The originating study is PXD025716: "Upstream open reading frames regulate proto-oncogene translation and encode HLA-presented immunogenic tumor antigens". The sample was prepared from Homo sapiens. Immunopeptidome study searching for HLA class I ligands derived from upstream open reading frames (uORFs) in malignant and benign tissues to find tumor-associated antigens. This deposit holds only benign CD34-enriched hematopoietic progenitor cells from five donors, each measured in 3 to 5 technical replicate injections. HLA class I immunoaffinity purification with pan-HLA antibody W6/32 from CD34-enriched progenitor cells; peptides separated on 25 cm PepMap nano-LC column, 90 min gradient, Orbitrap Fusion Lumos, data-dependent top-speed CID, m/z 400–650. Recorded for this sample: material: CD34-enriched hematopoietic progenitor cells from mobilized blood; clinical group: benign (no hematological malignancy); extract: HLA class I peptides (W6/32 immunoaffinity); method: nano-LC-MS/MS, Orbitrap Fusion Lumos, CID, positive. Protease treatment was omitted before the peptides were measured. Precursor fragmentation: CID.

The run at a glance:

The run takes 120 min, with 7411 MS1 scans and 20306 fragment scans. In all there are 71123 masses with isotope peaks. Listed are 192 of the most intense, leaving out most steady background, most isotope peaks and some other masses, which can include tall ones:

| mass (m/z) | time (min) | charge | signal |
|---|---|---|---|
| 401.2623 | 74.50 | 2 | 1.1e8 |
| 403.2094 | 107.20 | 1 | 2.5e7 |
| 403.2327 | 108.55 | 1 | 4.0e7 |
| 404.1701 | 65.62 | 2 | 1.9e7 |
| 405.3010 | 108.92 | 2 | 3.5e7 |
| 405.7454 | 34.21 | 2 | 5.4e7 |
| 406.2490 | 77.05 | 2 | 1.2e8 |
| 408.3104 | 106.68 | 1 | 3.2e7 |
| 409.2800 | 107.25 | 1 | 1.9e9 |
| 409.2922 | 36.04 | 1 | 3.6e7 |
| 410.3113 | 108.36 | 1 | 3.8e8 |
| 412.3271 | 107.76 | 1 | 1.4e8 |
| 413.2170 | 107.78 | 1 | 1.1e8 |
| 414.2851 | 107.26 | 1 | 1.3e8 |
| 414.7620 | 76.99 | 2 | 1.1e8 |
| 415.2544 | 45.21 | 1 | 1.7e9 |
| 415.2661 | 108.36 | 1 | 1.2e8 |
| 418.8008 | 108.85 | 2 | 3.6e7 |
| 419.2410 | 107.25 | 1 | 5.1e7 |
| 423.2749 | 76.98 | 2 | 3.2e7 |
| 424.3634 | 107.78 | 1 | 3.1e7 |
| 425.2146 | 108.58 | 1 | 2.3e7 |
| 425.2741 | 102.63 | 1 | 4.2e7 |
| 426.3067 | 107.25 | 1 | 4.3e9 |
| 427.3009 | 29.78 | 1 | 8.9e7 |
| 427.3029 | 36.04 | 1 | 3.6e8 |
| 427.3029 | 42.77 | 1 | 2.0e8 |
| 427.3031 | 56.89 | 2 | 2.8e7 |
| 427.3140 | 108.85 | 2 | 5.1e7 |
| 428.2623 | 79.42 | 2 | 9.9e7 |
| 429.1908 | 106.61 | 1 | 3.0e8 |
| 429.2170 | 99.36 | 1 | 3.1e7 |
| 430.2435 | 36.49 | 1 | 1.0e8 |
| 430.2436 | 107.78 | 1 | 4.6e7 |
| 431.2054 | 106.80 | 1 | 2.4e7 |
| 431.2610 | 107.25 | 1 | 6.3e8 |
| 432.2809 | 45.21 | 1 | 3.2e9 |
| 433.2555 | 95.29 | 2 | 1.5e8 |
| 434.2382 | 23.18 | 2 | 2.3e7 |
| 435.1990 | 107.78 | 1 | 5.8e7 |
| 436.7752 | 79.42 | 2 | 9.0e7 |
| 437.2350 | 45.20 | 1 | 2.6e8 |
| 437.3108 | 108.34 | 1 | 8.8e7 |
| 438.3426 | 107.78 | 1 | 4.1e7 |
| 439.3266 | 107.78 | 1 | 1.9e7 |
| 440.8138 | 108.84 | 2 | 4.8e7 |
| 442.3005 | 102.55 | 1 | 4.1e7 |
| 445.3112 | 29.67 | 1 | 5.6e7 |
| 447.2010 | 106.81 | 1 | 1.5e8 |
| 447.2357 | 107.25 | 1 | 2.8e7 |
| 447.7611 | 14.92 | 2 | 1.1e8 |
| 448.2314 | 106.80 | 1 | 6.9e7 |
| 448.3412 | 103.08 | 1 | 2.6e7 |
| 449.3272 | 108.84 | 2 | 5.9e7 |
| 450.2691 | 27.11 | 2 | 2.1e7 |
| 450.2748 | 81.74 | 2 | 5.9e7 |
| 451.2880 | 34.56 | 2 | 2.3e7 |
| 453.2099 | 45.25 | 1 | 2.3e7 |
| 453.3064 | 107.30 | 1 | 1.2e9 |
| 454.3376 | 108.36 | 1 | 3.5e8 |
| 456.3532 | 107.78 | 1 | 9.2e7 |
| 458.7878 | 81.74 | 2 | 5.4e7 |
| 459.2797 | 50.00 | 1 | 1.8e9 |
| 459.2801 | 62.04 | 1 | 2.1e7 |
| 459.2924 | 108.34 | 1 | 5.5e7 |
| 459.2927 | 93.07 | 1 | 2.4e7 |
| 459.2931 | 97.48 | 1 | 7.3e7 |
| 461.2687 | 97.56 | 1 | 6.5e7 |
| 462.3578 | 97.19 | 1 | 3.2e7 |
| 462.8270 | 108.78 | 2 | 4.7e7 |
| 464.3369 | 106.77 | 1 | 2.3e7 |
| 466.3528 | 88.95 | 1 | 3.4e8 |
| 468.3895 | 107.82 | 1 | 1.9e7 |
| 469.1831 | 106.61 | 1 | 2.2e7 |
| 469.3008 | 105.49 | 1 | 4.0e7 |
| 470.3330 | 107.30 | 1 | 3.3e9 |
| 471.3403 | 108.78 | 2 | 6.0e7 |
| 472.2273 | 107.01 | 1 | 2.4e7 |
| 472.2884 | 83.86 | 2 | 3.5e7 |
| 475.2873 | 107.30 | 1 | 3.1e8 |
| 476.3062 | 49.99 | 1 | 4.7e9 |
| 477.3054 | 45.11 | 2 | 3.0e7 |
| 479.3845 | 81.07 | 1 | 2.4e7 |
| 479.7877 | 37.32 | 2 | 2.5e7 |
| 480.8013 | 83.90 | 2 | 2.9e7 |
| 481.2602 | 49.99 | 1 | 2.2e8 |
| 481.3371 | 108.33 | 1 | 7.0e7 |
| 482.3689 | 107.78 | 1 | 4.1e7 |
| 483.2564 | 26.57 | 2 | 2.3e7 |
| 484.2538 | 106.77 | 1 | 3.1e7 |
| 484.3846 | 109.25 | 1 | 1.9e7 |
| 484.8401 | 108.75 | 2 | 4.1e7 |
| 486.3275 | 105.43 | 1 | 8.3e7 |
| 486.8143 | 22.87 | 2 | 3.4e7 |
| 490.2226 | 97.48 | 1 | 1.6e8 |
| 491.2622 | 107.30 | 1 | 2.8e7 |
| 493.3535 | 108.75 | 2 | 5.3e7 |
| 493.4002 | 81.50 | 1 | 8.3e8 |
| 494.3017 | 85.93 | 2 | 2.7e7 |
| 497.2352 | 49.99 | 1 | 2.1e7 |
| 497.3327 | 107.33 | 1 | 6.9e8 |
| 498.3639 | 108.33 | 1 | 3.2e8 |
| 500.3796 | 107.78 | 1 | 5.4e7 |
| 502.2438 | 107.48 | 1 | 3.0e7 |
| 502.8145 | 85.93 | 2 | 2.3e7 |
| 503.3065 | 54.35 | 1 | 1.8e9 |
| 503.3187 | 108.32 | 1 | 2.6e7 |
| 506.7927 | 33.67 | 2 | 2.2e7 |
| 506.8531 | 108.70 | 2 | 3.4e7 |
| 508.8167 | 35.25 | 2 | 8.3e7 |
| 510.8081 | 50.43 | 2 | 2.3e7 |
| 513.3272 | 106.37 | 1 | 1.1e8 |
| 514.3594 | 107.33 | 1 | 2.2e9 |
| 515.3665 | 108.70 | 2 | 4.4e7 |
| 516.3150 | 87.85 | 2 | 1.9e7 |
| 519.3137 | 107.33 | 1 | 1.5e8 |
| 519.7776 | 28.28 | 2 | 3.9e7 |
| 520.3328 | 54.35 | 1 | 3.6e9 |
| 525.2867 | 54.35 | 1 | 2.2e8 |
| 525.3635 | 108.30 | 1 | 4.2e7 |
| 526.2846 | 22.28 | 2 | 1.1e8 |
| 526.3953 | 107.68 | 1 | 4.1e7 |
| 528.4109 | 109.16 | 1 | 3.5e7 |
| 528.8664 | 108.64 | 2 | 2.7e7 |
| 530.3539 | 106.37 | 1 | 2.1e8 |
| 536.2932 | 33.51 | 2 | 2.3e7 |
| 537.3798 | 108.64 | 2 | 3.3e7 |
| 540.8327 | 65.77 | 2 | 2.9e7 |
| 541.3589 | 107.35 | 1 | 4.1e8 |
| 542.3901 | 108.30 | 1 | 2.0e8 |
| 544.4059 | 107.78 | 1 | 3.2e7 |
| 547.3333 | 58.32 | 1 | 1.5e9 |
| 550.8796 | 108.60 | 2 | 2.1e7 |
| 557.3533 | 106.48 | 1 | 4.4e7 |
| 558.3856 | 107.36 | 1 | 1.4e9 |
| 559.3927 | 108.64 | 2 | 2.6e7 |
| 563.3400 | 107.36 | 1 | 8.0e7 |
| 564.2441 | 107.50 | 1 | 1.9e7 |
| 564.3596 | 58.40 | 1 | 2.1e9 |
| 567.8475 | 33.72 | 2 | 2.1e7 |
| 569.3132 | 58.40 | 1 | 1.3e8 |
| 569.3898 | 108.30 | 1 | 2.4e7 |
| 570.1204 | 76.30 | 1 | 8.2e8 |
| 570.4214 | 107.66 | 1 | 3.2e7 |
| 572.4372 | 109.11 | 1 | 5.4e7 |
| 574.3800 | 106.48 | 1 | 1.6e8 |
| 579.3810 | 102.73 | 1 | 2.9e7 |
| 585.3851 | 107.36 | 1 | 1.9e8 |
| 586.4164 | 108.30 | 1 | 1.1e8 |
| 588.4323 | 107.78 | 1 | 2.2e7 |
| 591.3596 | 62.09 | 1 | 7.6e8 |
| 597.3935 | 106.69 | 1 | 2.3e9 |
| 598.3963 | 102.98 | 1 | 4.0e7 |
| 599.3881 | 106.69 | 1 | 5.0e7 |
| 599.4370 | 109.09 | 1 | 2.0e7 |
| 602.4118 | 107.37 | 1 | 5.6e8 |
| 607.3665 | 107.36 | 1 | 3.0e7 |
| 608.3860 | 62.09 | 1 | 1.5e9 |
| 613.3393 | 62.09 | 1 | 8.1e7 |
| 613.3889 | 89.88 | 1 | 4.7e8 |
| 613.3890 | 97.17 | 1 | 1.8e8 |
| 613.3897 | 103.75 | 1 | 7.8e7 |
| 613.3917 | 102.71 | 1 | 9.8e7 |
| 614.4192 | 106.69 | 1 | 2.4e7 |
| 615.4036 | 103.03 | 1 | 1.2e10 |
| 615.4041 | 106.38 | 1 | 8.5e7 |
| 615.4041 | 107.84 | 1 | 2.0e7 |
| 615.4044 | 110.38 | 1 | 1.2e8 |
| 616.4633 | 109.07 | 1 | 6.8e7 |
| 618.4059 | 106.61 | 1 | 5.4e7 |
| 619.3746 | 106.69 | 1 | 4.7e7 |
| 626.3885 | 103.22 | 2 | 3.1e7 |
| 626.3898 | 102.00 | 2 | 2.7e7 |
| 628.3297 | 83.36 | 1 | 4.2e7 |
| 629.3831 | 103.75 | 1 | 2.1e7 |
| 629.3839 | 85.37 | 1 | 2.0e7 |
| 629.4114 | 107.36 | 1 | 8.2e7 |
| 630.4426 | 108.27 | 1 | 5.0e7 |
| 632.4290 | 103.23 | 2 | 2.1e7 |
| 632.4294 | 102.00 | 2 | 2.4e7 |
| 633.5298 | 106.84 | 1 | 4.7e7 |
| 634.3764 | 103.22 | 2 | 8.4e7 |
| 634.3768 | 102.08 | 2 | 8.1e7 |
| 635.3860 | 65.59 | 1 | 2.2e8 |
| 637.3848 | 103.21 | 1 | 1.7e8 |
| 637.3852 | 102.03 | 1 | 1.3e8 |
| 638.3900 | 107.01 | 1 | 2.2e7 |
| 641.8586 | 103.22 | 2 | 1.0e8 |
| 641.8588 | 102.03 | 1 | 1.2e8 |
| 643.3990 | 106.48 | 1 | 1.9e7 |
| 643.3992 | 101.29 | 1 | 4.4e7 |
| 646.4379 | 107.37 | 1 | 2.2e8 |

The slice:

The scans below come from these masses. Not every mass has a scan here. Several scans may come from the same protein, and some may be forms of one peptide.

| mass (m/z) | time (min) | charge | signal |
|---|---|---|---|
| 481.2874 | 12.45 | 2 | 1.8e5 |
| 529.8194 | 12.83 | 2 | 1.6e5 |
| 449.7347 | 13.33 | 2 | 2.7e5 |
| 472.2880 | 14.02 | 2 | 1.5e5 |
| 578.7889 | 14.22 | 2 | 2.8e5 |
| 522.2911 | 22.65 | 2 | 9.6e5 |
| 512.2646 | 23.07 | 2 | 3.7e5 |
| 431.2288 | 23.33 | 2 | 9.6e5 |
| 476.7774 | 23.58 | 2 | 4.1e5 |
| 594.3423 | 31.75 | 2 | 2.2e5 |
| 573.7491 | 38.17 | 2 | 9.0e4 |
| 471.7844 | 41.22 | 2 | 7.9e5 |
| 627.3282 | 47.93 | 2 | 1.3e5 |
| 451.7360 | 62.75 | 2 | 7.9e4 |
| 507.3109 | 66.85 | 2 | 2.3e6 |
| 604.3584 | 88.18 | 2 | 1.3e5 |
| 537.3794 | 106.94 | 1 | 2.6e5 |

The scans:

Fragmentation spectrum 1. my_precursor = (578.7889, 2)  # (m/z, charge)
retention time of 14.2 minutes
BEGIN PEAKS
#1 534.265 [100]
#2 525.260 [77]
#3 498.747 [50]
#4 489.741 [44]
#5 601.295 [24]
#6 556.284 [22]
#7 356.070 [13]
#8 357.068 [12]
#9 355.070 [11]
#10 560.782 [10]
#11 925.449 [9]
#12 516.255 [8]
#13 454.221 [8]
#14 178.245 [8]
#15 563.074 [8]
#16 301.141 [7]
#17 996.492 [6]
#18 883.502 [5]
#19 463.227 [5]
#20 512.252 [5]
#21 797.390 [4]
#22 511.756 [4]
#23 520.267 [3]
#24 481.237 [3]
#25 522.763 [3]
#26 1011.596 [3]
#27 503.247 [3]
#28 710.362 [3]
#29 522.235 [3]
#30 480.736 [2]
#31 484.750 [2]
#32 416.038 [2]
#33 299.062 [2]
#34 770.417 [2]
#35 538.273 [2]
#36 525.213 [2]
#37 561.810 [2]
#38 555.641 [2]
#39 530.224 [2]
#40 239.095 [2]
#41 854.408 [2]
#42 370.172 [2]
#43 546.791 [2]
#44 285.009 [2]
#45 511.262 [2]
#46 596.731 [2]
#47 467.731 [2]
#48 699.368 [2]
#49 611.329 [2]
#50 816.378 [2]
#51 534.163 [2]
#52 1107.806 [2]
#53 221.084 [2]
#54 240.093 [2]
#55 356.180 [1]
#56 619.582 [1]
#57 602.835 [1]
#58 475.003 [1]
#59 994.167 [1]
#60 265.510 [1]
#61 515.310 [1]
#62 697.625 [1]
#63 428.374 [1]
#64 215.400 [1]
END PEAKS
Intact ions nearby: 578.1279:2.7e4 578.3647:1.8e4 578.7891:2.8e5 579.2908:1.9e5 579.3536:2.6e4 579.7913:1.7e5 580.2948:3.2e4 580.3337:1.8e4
Proposed peptide: unassigned

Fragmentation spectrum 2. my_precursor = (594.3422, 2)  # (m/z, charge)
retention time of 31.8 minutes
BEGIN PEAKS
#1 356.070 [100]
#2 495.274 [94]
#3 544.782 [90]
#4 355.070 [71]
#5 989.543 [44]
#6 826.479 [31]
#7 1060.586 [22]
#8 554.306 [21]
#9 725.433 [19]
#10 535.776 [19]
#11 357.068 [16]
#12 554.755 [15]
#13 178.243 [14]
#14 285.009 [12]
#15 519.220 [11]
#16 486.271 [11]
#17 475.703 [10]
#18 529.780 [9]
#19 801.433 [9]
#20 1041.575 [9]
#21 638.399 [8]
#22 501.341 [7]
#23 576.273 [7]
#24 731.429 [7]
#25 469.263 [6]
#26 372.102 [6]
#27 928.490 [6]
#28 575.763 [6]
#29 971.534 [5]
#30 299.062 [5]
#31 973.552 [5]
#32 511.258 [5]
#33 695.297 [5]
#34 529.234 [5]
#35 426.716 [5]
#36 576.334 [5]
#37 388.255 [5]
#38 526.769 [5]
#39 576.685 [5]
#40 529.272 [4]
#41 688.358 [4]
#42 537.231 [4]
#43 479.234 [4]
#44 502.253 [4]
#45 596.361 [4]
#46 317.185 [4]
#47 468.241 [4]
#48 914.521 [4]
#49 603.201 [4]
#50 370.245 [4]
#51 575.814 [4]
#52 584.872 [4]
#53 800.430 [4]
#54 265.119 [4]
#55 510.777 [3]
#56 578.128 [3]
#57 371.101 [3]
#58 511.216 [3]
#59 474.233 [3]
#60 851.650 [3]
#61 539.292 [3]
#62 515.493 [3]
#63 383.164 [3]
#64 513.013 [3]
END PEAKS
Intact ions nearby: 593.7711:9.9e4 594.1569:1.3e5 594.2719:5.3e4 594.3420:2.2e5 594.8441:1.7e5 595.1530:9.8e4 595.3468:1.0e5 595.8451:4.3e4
Proposed peptide: VVYTSHLQLK, probability 0.99
Peaks accounted for:
388.255  y3
501.341  y4
638.399  y5
725.433  y6
826.479  y7
989.543  y8
495.274  y8++
800.430  b7
928.490  b8
1041.575  b9
370.245  y3-H2O
971.534  y8-H2O
486.271  y8-H2O++

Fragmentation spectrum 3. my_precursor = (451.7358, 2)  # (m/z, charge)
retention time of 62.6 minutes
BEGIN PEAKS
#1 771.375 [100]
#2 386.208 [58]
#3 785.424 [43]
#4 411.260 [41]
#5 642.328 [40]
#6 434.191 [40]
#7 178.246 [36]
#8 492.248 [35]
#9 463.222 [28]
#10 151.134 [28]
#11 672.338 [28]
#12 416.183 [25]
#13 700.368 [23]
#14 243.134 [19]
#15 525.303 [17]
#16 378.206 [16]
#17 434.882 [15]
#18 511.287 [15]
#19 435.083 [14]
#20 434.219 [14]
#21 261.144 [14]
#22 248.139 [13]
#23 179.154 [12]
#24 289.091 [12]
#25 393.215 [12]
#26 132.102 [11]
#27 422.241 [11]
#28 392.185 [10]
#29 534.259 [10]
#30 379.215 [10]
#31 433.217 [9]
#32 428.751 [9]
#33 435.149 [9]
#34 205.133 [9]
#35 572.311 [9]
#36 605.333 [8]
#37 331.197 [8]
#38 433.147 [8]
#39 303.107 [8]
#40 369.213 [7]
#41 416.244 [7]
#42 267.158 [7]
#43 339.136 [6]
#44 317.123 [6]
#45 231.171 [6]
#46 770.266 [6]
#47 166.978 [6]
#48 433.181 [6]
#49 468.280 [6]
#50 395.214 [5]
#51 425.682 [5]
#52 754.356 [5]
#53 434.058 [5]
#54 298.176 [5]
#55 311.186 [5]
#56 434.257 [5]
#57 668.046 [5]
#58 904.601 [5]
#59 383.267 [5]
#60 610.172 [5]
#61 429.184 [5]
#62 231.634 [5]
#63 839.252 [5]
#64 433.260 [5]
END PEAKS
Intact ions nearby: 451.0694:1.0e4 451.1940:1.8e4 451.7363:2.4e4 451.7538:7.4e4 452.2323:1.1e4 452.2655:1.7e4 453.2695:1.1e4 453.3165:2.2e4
Proposed peptide: SPALAAMEL, probability 0.99
Peaks accounted for:
132.102  y1
261.144  y2
392.185  y3
463.222  y4
534.259  y5
369.213  b4
511.287  b6
642.328  b7
771.375  b8
243.134  y2-H2O
700.368  y7-H2O
422.241  b5-H2O

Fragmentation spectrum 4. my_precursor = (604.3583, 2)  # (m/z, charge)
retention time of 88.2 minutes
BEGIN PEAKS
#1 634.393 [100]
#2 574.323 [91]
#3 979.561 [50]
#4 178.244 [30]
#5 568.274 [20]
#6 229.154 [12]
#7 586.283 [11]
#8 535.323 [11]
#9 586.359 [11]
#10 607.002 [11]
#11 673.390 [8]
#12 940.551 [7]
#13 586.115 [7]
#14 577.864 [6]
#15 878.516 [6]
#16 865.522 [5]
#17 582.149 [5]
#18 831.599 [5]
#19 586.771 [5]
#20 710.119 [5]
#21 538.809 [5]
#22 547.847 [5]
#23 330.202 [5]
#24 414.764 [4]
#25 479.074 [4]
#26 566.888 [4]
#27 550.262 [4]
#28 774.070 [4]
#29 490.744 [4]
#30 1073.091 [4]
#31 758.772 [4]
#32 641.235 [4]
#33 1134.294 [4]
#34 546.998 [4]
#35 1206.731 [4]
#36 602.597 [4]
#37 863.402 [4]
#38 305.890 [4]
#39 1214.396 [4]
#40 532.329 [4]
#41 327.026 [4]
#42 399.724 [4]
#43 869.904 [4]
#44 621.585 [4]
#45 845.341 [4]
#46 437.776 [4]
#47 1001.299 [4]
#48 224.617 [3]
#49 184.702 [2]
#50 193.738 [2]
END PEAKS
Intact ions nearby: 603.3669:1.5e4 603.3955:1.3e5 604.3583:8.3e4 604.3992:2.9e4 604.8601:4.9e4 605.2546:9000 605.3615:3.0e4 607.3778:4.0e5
Proposed peptide: GPIGPIVPFTPI, probability 0.90
Peaks accounted for:
229.154  y2
330.202  y3
574.323  y5
673.390  y6
940.551  y9
535.323  b6
634.393  b7
878.516  b9
979.561  b10
865.522  y8-H2O

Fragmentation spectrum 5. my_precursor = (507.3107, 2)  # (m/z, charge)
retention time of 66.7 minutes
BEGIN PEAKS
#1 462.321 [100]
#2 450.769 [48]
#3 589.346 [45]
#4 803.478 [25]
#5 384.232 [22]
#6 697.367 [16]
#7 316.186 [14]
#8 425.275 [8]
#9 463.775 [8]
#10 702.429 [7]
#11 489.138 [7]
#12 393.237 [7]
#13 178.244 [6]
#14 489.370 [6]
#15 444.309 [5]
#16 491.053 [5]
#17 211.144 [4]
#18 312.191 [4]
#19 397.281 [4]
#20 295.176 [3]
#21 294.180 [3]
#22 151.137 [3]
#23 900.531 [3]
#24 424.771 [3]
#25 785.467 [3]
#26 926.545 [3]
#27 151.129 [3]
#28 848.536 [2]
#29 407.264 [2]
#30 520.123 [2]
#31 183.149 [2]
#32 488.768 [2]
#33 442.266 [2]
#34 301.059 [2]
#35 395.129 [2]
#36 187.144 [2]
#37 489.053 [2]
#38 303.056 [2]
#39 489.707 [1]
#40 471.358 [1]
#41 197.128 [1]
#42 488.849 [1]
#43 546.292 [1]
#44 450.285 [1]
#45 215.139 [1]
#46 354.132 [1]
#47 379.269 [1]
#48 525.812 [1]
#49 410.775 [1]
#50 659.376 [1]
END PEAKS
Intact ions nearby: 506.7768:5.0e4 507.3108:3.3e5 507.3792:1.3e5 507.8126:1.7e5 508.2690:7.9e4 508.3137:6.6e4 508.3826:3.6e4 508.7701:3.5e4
Proposed peptide: LPTLPRGLF, probability 0.99
Peaks accounted for:
589.346  y5
295.176  y5++
702.429  y6
803.478  y7
900.531  y8
450.769  y8++
211.144  b2
312.191  b3
425.275  b4
848.536  b8
424.771  b8++
785.467  y7-H2O
393.237  y7-H2O++
294.180  b3-H2O
407.264  b4-H2O
183.149  a2
397.281  a4
187.144  int TL-CO
197.128  int TL-H2O
215.139  int TL

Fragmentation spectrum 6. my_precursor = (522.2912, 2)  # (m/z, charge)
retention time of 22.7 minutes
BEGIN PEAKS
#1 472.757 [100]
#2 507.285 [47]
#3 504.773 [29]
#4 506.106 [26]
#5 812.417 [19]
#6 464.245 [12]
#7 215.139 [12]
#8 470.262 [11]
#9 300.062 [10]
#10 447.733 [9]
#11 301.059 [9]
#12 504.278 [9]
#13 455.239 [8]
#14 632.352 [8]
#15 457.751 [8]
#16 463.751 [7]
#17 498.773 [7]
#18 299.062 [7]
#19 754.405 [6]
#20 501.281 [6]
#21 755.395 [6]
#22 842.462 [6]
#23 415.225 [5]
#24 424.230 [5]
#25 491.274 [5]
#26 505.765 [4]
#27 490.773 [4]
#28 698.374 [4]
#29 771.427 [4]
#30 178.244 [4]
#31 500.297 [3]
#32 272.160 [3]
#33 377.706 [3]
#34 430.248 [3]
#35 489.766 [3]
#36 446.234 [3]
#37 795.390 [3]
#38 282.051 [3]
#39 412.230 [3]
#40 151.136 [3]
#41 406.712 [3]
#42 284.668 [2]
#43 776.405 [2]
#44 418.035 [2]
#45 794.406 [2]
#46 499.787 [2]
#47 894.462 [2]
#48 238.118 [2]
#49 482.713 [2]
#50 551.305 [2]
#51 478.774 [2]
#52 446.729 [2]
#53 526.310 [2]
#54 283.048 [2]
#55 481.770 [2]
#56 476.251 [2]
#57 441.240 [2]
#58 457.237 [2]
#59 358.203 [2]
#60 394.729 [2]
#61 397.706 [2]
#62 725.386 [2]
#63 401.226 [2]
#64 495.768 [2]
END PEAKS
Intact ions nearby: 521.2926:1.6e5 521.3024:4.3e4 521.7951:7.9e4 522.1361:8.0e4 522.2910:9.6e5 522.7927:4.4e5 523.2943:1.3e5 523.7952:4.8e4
Proposed peptide: SPARRFGGPV, probability 0.99
Peaks accounted for:
215.139  y2
272.160  y3
476.251  y5
632.352  y6
394.729  y7++
430.248  y8++
478.774  y9++
412.230  b4
284.668  b5++
358.203  b6++
415.225  b8++
463.751  b9++
771.427  y7-NH3
842.462  y8-NH3
470.262  y9-NH3++
238.118  b3-H2O
551.305  b5-NH3
698.374  b6-NH3
754.405  b7-H2O
755.395  b7-NH3
377.706  b7-H2O++
812.417  b8-NH3
406.712  b8-NH3++
455.239  b9-NH3++

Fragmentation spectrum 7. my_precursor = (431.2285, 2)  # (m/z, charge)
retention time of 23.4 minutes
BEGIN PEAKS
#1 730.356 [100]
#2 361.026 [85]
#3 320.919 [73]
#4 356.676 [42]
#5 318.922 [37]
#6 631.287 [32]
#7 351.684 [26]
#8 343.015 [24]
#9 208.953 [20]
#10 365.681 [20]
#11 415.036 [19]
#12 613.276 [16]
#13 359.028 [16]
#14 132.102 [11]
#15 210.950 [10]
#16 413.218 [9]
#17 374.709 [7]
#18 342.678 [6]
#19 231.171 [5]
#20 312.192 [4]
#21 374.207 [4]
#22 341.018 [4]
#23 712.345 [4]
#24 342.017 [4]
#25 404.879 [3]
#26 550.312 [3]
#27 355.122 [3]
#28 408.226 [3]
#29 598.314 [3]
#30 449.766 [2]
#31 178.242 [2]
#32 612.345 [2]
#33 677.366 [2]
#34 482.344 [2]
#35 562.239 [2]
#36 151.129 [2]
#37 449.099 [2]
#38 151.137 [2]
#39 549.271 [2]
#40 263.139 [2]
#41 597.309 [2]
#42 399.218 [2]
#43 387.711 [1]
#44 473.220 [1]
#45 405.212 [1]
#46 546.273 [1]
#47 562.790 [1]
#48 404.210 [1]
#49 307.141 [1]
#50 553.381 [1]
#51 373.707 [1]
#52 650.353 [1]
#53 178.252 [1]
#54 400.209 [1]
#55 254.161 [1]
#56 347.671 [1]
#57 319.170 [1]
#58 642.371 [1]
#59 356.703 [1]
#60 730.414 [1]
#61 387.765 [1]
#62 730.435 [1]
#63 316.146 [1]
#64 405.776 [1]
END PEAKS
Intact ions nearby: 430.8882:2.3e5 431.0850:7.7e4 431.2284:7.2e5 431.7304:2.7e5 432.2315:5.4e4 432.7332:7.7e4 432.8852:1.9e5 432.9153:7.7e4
Proposed peptide: SPKGCGTVL, probability 0.99
Peaks accounted for:
132.102  y1
231.171  y2
549.271  y6
677.366  y7
387.711  y8++
473.220  b5
631.287  b7
316.146  b7++
730.356  b8
365.681  b8++
613.276  b7-H2O
307.141  b7-H2O++
712.345  b8-H2O
356.676  b8-H2O++

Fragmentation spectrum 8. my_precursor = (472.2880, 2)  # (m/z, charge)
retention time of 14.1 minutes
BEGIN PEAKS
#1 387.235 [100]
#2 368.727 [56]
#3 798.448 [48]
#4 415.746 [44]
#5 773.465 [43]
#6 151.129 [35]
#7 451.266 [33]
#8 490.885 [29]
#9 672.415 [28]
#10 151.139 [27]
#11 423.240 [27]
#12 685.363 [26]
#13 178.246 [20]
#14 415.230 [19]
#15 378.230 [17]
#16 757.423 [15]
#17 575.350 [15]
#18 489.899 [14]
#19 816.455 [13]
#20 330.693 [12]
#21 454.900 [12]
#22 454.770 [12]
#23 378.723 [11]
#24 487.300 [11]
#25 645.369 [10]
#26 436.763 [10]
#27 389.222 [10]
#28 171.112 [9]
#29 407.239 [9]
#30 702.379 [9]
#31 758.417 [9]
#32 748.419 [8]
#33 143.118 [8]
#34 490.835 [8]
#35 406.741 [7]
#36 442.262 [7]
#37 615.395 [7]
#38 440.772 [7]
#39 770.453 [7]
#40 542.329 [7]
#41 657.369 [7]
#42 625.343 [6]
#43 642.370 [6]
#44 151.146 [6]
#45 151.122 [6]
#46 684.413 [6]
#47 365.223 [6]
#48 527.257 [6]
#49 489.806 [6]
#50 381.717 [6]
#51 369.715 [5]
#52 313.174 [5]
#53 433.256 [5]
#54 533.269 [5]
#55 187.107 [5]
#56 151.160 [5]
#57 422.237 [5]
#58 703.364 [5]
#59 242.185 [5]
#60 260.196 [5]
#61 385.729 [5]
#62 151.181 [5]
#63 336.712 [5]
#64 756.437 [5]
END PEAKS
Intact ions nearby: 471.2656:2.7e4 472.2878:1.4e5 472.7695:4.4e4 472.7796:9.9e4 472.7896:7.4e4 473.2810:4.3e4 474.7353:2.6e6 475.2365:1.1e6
Proposed peptide: GITGLSAGLR-[Amidated], probability 0.90 or AVTGKRAQL, probability 0.05
The fragments do not clearly separate these candidates.
Fragments explained for the first candidate:
615.395  y6
672.415  y7
336.712  y7++
773.465  y8
387.235  y8++
171.112  b2
442.262  b5
756.437  y8-NH3
378.230  y8-H2O++
378.723  y8-NH3++
143.118  a2

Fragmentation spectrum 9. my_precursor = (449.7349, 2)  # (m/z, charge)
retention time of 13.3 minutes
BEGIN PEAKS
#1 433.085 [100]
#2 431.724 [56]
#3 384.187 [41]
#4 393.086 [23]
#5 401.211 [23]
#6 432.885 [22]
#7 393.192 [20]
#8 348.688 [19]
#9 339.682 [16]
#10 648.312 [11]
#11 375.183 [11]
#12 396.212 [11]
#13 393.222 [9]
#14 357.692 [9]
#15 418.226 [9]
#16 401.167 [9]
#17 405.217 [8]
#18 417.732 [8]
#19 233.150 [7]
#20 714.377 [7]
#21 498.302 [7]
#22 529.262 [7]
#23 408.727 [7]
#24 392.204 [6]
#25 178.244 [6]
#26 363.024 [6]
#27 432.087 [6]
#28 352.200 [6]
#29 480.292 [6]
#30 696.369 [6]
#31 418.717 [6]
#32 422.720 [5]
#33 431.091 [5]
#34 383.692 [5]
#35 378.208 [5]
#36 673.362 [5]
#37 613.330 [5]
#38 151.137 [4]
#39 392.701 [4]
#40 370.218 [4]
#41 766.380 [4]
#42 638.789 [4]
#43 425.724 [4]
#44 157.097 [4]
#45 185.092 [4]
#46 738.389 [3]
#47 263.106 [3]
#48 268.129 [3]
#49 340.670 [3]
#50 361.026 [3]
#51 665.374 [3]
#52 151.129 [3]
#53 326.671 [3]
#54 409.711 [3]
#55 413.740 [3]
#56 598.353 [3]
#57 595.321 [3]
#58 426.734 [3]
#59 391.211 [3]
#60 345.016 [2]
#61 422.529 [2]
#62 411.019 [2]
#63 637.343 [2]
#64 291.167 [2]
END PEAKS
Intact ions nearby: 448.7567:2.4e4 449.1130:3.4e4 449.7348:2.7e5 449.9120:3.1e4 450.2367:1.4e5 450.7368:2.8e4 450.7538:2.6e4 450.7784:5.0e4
Proposed peptide: SPTDKHTL, probability 0.99
Peaks accounted for:
233.150  y2
498.302  y4
613.330  y5
714.377  y6
357.692  y6++
185.092  b2
401.167  b4
529.262  b5
384.187  b7++
352.200  y3-H2O
480.292  y4-H2O
595.321  y5-H2O
696.369  y6-H2O
348.688  y6-H2O++
268.129  b3-H2O
648.312  b6-H2O
375.183  b7-H2O++
157.097  a2

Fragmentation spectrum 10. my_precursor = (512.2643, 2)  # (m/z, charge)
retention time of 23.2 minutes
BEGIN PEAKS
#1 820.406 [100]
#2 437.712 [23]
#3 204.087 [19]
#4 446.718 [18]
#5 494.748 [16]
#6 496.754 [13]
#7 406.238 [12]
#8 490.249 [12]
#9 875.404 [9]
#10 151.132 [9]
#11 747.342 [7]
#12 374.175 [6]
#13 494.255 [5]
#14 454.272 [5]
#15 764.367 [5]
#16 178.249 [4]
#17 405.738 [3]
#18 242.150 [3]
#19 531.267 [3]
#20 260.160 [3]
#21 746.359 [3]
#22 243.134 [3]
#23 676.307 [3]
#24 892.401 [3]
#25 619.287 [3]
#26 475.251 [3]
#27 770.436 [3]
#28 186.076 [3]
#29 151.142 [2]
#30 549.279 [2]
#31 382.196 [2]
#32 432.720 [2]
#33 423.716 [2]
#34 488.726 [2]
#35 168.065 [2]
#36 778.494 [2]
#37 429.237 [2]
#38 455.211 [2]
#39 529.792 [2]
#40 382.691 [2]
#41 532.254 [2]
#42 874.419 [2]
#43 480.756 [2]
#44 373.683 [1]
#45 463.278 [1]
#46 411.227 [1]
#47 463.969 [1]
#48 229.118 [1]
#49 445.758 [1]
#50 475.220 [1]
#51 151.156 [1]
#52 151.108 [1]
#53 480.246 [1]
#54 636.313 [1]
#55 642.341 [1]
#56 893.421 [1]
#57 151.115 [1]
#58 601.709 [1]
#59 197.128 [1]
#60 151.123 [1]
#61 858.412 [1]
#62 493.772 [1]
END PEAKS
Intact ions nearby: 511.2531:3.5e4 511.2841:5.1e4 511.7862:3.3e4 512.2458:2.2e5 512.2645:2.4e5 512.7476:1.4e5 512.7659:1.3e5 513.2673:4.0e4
Proposed peptide: QPHSVSGAQL, probability 0.90
Peaks accounted for:
260.160  y2
475.251  y5
549.279  b5
636.313  b6
764.367  b8
382.691  b8++
446.718  b9++
242.150  y2-H2O
243.134  y2-NH3
531.267  b5-H2O
532.254  b5-NH3
619.287  b6-NH3
676.307  b7-NH3
746.359  b8-H2O
747.342  b8-NH3
373.683  b8-H2O++
374.175  b8-NH3++
874.419  b9-H2O
875.404  b9-NH3
437.712  b9-H2O++

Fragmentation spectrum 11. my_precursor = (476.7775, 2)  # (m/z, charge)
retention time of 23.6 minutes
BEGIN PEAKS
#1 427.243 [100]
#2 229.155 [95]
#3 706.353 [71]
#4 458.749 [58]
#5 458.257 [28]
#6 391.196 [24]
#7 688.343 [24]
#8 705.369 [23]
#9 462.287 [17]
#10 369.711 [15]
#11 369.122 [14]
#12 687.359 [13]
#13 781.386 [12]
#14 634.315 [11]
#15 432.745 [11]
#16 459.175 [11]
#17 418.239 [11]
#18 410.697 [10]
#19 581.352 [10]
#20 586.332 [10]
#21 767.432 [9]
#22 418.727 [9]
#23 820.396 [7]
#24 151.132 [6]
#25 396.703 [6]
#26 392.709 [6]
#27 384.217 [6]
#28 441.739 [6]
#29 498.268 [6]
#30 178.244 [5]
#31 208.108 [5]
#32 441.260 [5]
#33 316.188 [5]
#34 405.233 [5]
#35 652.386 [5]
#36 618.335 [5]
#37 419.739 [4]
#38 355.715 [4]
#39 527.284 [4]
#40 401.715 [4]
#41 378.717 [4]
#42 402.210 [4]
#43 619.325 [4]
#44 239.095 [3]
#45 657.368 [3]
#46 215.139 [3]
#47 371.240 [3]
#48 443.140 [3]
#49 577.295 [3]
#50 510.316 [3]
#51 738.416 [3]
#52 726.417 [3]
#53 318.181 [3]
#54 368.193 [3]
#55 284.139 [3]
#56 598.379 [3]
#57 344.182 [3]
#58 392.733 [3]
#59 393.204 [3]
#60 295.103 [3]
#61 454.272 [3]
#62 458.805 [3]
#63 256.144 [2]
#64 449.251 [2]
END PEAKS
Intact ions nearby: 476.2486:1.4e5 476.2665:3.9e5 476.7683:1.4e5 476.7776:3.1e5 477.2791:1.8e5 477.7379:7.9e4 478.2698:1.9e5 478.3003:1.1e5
Proposed peptide: APWARRPV, probability 0.90
Peaks accounted for:
215.139  y2
371.240  y3
598.379  y5
392.733  y6++
441.260  y7++
738.416  b6
369.711  b6++
418.239  b7++
510.316  y4-NH3
581.352  y5-NH3
767.432  y6-NH3
384.217  y6-NH3++
432.745  y7-NH3++
Probably mixed in: GLFGNSQTK (2+), giving b3 318.181, y5 577.295, y6 634.315, y7 781.386

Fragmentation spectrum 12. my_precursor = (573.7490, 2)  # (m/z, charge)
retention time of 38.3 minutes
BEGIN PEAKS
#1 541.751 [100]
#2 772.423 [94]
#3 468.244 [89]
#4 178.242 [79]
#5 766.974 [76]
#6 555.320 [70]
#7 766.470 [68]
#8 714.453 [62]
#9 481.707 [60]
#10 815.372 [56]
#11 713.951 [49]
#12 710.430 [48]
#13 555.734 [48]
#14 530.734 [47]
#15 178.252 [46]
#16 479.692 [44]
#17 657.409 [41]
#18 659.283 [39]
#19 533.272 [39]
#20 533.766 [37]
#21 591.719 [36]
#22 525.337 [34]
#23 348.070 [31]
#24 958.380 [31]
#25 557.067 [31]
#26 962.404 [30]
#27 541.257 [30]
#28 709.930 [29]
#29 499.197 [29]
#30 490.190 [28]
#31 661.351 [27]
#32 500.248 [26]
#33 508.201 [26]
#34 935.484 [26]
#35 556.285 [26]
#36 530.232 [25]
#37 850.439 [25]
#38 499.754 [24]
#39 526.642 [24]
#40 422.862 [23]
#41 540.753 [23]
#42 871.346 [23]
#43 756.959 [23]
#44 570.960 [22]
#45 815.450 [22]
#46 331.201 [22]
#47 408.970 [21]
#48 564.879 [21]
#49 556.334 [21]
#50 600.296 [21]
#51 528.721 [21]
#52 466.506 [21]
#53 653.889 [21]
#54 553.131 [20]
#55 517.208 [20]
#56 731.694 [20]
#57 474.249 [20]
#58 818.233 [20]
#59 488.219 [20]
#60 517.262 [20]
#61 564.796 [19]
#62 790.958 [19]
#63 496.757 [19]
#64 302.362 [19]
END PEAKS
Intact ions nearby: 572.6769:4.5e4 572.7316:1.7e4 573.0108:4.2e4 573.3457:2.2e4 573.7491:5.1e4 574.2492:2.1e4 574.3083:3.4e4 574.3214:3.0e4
Proposed peptide: SPM[Oxidation]GVDHMSGL, probability 0.99
Peaks accounted for:
659.283  y6
815.372  y8
962.404  y9
481.707  y9++
530.232  y10++
488.219  b5
871.346  b8
958.380  b9
479.692  b9++
508.201  b10++
499.197  b10-H2O++
541.751  precursor-CH4SO++

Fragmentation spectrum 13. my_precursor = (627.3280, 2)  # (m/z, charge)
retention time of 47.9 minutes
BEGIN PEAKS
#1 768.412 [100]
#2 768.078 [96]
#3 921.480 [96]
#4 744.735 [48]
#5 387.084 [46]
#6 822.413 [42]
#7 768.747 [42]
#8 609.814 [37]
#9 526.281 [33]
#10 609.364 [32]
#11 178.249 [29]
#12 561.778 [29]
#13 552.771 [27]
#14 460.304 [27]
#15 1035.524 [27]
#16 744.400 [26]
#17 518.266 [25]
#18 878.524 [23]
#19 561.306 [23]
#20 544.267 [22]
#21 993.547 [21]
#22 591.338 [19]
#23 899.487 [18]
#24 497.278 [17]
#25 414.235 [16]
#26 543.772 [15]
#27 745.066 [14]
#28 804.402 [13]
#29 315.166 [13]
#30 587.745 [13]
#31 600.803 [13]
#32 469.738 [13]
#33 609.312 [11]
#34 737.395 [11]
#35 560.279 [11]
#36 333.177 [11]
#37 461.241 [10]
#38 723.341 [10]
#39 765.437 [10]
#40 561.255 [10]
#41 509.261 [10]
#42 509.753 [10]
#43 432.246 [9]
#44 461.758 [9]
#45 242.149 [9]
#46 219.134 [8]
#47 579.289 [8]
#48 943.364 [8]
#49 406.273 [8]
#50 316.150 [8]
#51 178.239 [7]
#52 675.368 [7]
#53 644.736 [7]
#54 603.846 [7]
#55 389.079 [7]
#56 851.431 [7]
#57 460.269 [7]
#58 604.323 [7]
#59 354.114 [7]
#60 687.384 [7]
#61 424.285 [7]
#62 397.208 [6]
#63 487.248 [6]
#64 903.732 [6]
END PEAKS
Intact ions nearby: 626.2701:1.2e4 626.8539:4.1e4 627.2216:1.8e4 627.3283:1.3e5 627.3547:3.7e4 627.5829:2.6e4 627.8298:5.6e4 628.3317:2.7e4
Proposed peptide: unassigned

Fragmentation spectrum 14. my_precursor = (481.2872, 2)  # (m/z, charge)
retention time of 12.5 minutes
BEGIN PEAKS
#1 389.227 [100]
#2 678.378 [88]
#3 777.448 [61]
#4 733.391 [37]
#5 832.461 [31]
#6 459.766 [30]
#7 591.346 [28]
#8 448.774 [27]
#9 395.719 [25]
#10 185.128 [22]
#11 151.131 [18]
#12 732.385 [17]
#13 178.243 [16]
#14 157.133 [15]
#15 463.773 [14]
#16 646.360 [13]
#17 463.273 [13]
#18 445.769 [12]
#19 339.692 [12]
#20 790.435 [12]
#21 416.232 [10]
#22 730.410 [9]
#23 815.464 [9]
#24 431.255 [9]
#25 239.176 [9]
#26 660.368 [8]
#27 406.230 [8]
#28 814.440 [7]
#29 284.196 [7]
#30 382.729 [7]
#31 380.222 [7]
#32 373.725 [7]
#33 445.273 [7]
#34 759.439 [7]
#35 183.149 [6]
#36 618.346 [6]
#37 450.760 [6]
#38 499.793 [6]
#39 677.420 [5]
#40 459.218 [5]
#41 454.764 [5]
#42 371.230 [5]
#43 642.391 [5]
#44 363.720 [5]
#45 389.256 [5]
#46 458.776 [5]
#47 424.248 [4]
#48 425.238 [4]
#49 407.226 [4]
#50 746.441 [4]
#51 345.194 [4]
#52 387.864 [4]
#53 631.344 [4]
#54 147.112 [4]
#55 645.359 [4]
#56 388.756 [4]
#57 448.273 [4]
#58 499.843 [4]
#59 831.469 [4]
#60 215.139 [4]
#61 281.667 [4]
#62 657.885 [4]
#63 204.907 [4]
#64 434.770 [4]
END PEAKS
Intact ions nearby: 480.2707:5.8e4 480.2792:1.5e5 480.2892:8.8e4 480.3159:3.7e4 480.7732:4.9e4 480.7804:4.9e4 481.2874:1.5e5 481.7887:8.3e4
Proposed peptide: ALVSGKSTAK, probability 0.99
Peaks accounted for:
147.112  y1
406.230  y4
591.346  y6
678.378  y7
339.692  y7++
777.448  y8
389.227  y8++
445.769  y9++
185.128  b2
284.196  b3
371.230  b4
815.464  b9
660.368  y7-H2O
759.439  y8-H2O
380.222  y8-H2O++
157.133  a2

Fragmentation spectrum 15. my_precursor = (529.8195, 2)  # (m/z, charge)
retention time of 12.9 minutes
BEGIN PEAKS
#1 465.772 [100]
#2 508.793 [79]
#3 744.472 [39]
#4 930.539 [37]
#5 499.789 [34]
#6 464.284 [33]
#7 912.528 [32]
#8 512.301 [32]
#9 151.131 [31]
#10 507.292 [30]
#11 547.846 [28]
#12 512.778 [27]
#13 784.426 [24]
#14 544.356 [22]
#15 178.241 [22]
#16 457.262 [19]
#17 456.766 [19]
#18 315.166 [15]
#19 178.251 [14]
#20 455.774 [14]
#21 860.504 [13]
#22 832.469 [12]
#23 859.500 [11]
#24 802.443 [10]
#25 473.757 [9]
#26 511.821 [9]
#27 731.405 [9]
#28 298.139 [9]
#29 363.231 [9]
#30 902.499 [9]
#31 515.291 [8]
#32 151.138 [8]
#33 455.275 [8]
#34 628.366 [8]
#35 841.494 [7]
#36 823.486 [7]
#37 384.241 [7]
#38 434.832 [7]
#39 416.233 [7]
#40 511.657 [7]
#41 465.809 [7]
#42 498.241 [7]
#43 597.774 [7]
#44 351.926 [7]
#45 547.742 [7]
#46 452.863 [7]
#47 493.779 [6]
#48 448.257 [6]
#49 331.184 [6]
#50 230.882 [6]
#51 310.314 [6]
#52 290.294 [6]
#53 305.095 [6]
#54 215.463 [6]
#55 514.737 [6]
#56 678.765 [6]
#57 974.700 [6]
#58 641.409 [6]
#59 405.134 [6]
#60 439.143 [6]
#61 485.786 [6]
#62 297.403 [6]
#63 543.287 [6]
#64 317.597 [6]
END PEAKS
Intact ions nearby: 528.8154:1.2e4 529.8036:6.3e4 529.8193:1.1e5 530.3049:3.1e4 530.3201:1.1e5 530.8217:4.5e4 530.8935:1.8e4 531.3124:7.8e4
Proposed peptide: KADSIIRQK, probability 0.99
Peaks accounted for:
544.356  y4
744.472  y6
859.500  y7
930.539  y8
465.772  y8++
315.166  b3
628.366  b6
912.528  b8
456.766  b8++
841.494  y7-H2O
457.262  y8-NH3++
298.139  b3-NH3
448.257  b8-NH3++

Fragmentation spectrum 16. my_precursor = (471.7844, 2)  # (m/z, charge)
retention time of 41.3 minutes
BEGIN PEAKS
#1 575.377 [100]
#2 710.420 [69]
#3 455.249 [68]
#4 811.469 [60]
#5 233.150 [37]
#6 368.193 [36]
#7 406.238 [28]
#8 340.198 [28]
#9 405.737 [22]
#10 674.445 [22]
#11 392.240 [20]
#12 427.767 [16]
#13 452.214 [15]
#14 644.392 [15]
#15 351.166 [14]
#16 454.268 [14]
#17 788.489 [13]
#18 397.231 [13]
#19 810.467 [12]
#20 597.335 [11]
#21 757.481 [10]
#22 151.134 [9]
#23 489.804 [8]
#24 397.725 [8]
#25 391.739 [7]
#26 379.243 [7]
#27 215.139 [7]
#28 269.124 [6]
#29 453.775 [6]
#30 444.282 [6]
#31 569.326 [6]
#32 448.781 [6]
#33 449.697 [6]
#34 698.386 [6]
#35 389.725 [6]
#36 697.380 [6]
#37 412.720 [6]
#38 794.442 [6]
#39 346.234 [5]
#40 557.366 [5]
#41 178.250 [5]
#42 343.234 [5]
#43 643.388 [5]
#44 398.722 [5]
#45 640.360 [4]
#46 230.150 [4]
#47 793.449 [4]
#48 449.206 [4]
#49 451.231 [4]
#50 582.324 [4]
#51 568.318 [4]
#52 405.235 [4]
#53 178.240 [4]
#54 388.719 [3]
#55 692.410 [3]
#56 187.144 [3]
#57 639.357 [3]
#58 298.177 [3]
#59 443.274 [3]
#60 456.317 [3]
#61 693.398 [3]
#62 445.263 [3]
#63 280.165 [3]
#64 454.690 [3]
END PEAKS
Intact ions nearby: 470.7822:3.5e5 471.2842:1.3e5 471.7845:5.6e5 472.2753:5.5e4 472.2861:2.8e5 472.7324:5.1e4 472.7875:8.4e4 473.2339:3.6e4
Proposed peptide: GPNVTKITL, probability 0.99
Peaks accounted for:
233.150  y2
346.234  y3
575.377  y5
674.445  y6
788.489  y7
443.274  y8++
269.124  b3
368.193  b4
597.335  b6
710.420  b7
811.469  b8
406.238  b8++
215.139  y2-H2O
456.317  y4-H2O
557.366  y5-H2O
351.166  b4-NH3
451.231  b5-H2O
452.214  b5-NH3
692.410  b7-H2O
693.398  b7-NH3
794.442  b8-NH3
397.231  b8-H2O++
397.725  b8-NH3++
340.198  a4
230.150  int TK
343.234  int TKI
444.282  int TKIT
Probably mixed in: SPLNRAGLL (2+), giving b3 298.177, b5 568.318, b6 639.357, y6 643.388

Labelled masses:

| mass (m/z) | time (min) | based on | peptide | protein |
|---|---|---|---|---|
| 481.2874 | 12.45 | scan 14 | ALVSGKSTAK | NUP188 |
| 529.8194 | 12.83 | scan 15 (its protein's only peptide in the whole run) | KADSIIRQK | PLCG2 (rests on one peptide) |
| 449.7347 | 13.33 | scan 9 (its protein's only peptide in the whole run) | SPTDKHTL | ATP2B1 (or a close relative) (rests on one peptide) |
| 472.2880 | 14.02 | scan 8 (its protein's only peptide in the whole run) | GITGLSAGLR-[Amidated] | MUC19 (rests on one peptide) |
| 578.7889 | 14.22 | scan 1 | unlabelled | - |
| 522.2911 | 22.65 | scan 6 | SPARRFGGPV | ELAVL1 |
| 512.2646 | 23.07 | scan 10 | QPHSVSGAQL | ASXL2 |
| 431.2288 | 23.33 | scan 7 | SPKGCGTVL | RPL18 |
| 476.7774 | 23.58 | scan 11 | APWARRPV | ARHGEF2 |
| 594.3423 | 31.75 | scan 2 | VVYTSHLQLK | RANBP2 (or a close relative) |
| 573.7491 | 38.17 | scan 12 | SPM[Oxidation]GVDHMSGL | ELAVL1 |
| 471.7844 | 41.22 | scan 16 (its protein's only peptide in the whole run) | GPNVTKITL | ZC3H15 (rests on one peptide) |
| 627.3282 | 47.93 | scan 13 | unlabelled | - |
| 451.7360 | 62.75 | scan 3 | SPALAAMEL | SNRNP200 |
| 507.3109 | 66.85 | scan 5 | LPTLPRGLF | ARHGEF2 |
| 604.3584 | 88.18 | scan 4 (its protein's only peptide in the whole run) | GPIGPIVPFTPI | UBQLN2 (rests on one peptide) |
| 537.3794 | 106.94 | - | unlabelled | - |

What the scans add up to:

- Scans 5 and 11: 2 peptides of Rho guanine nucleotide exchange factor 2 (ARHGEF2, Q92974). These scans cover residues 633-641 and 873-880 of its 986 residues.
- Scans 6 and 12: 2 peptides of ELAV-like protein 1 (ELAVL1, Q15717). These scans cover residues 202-211 and 221-231 of its 326 residues.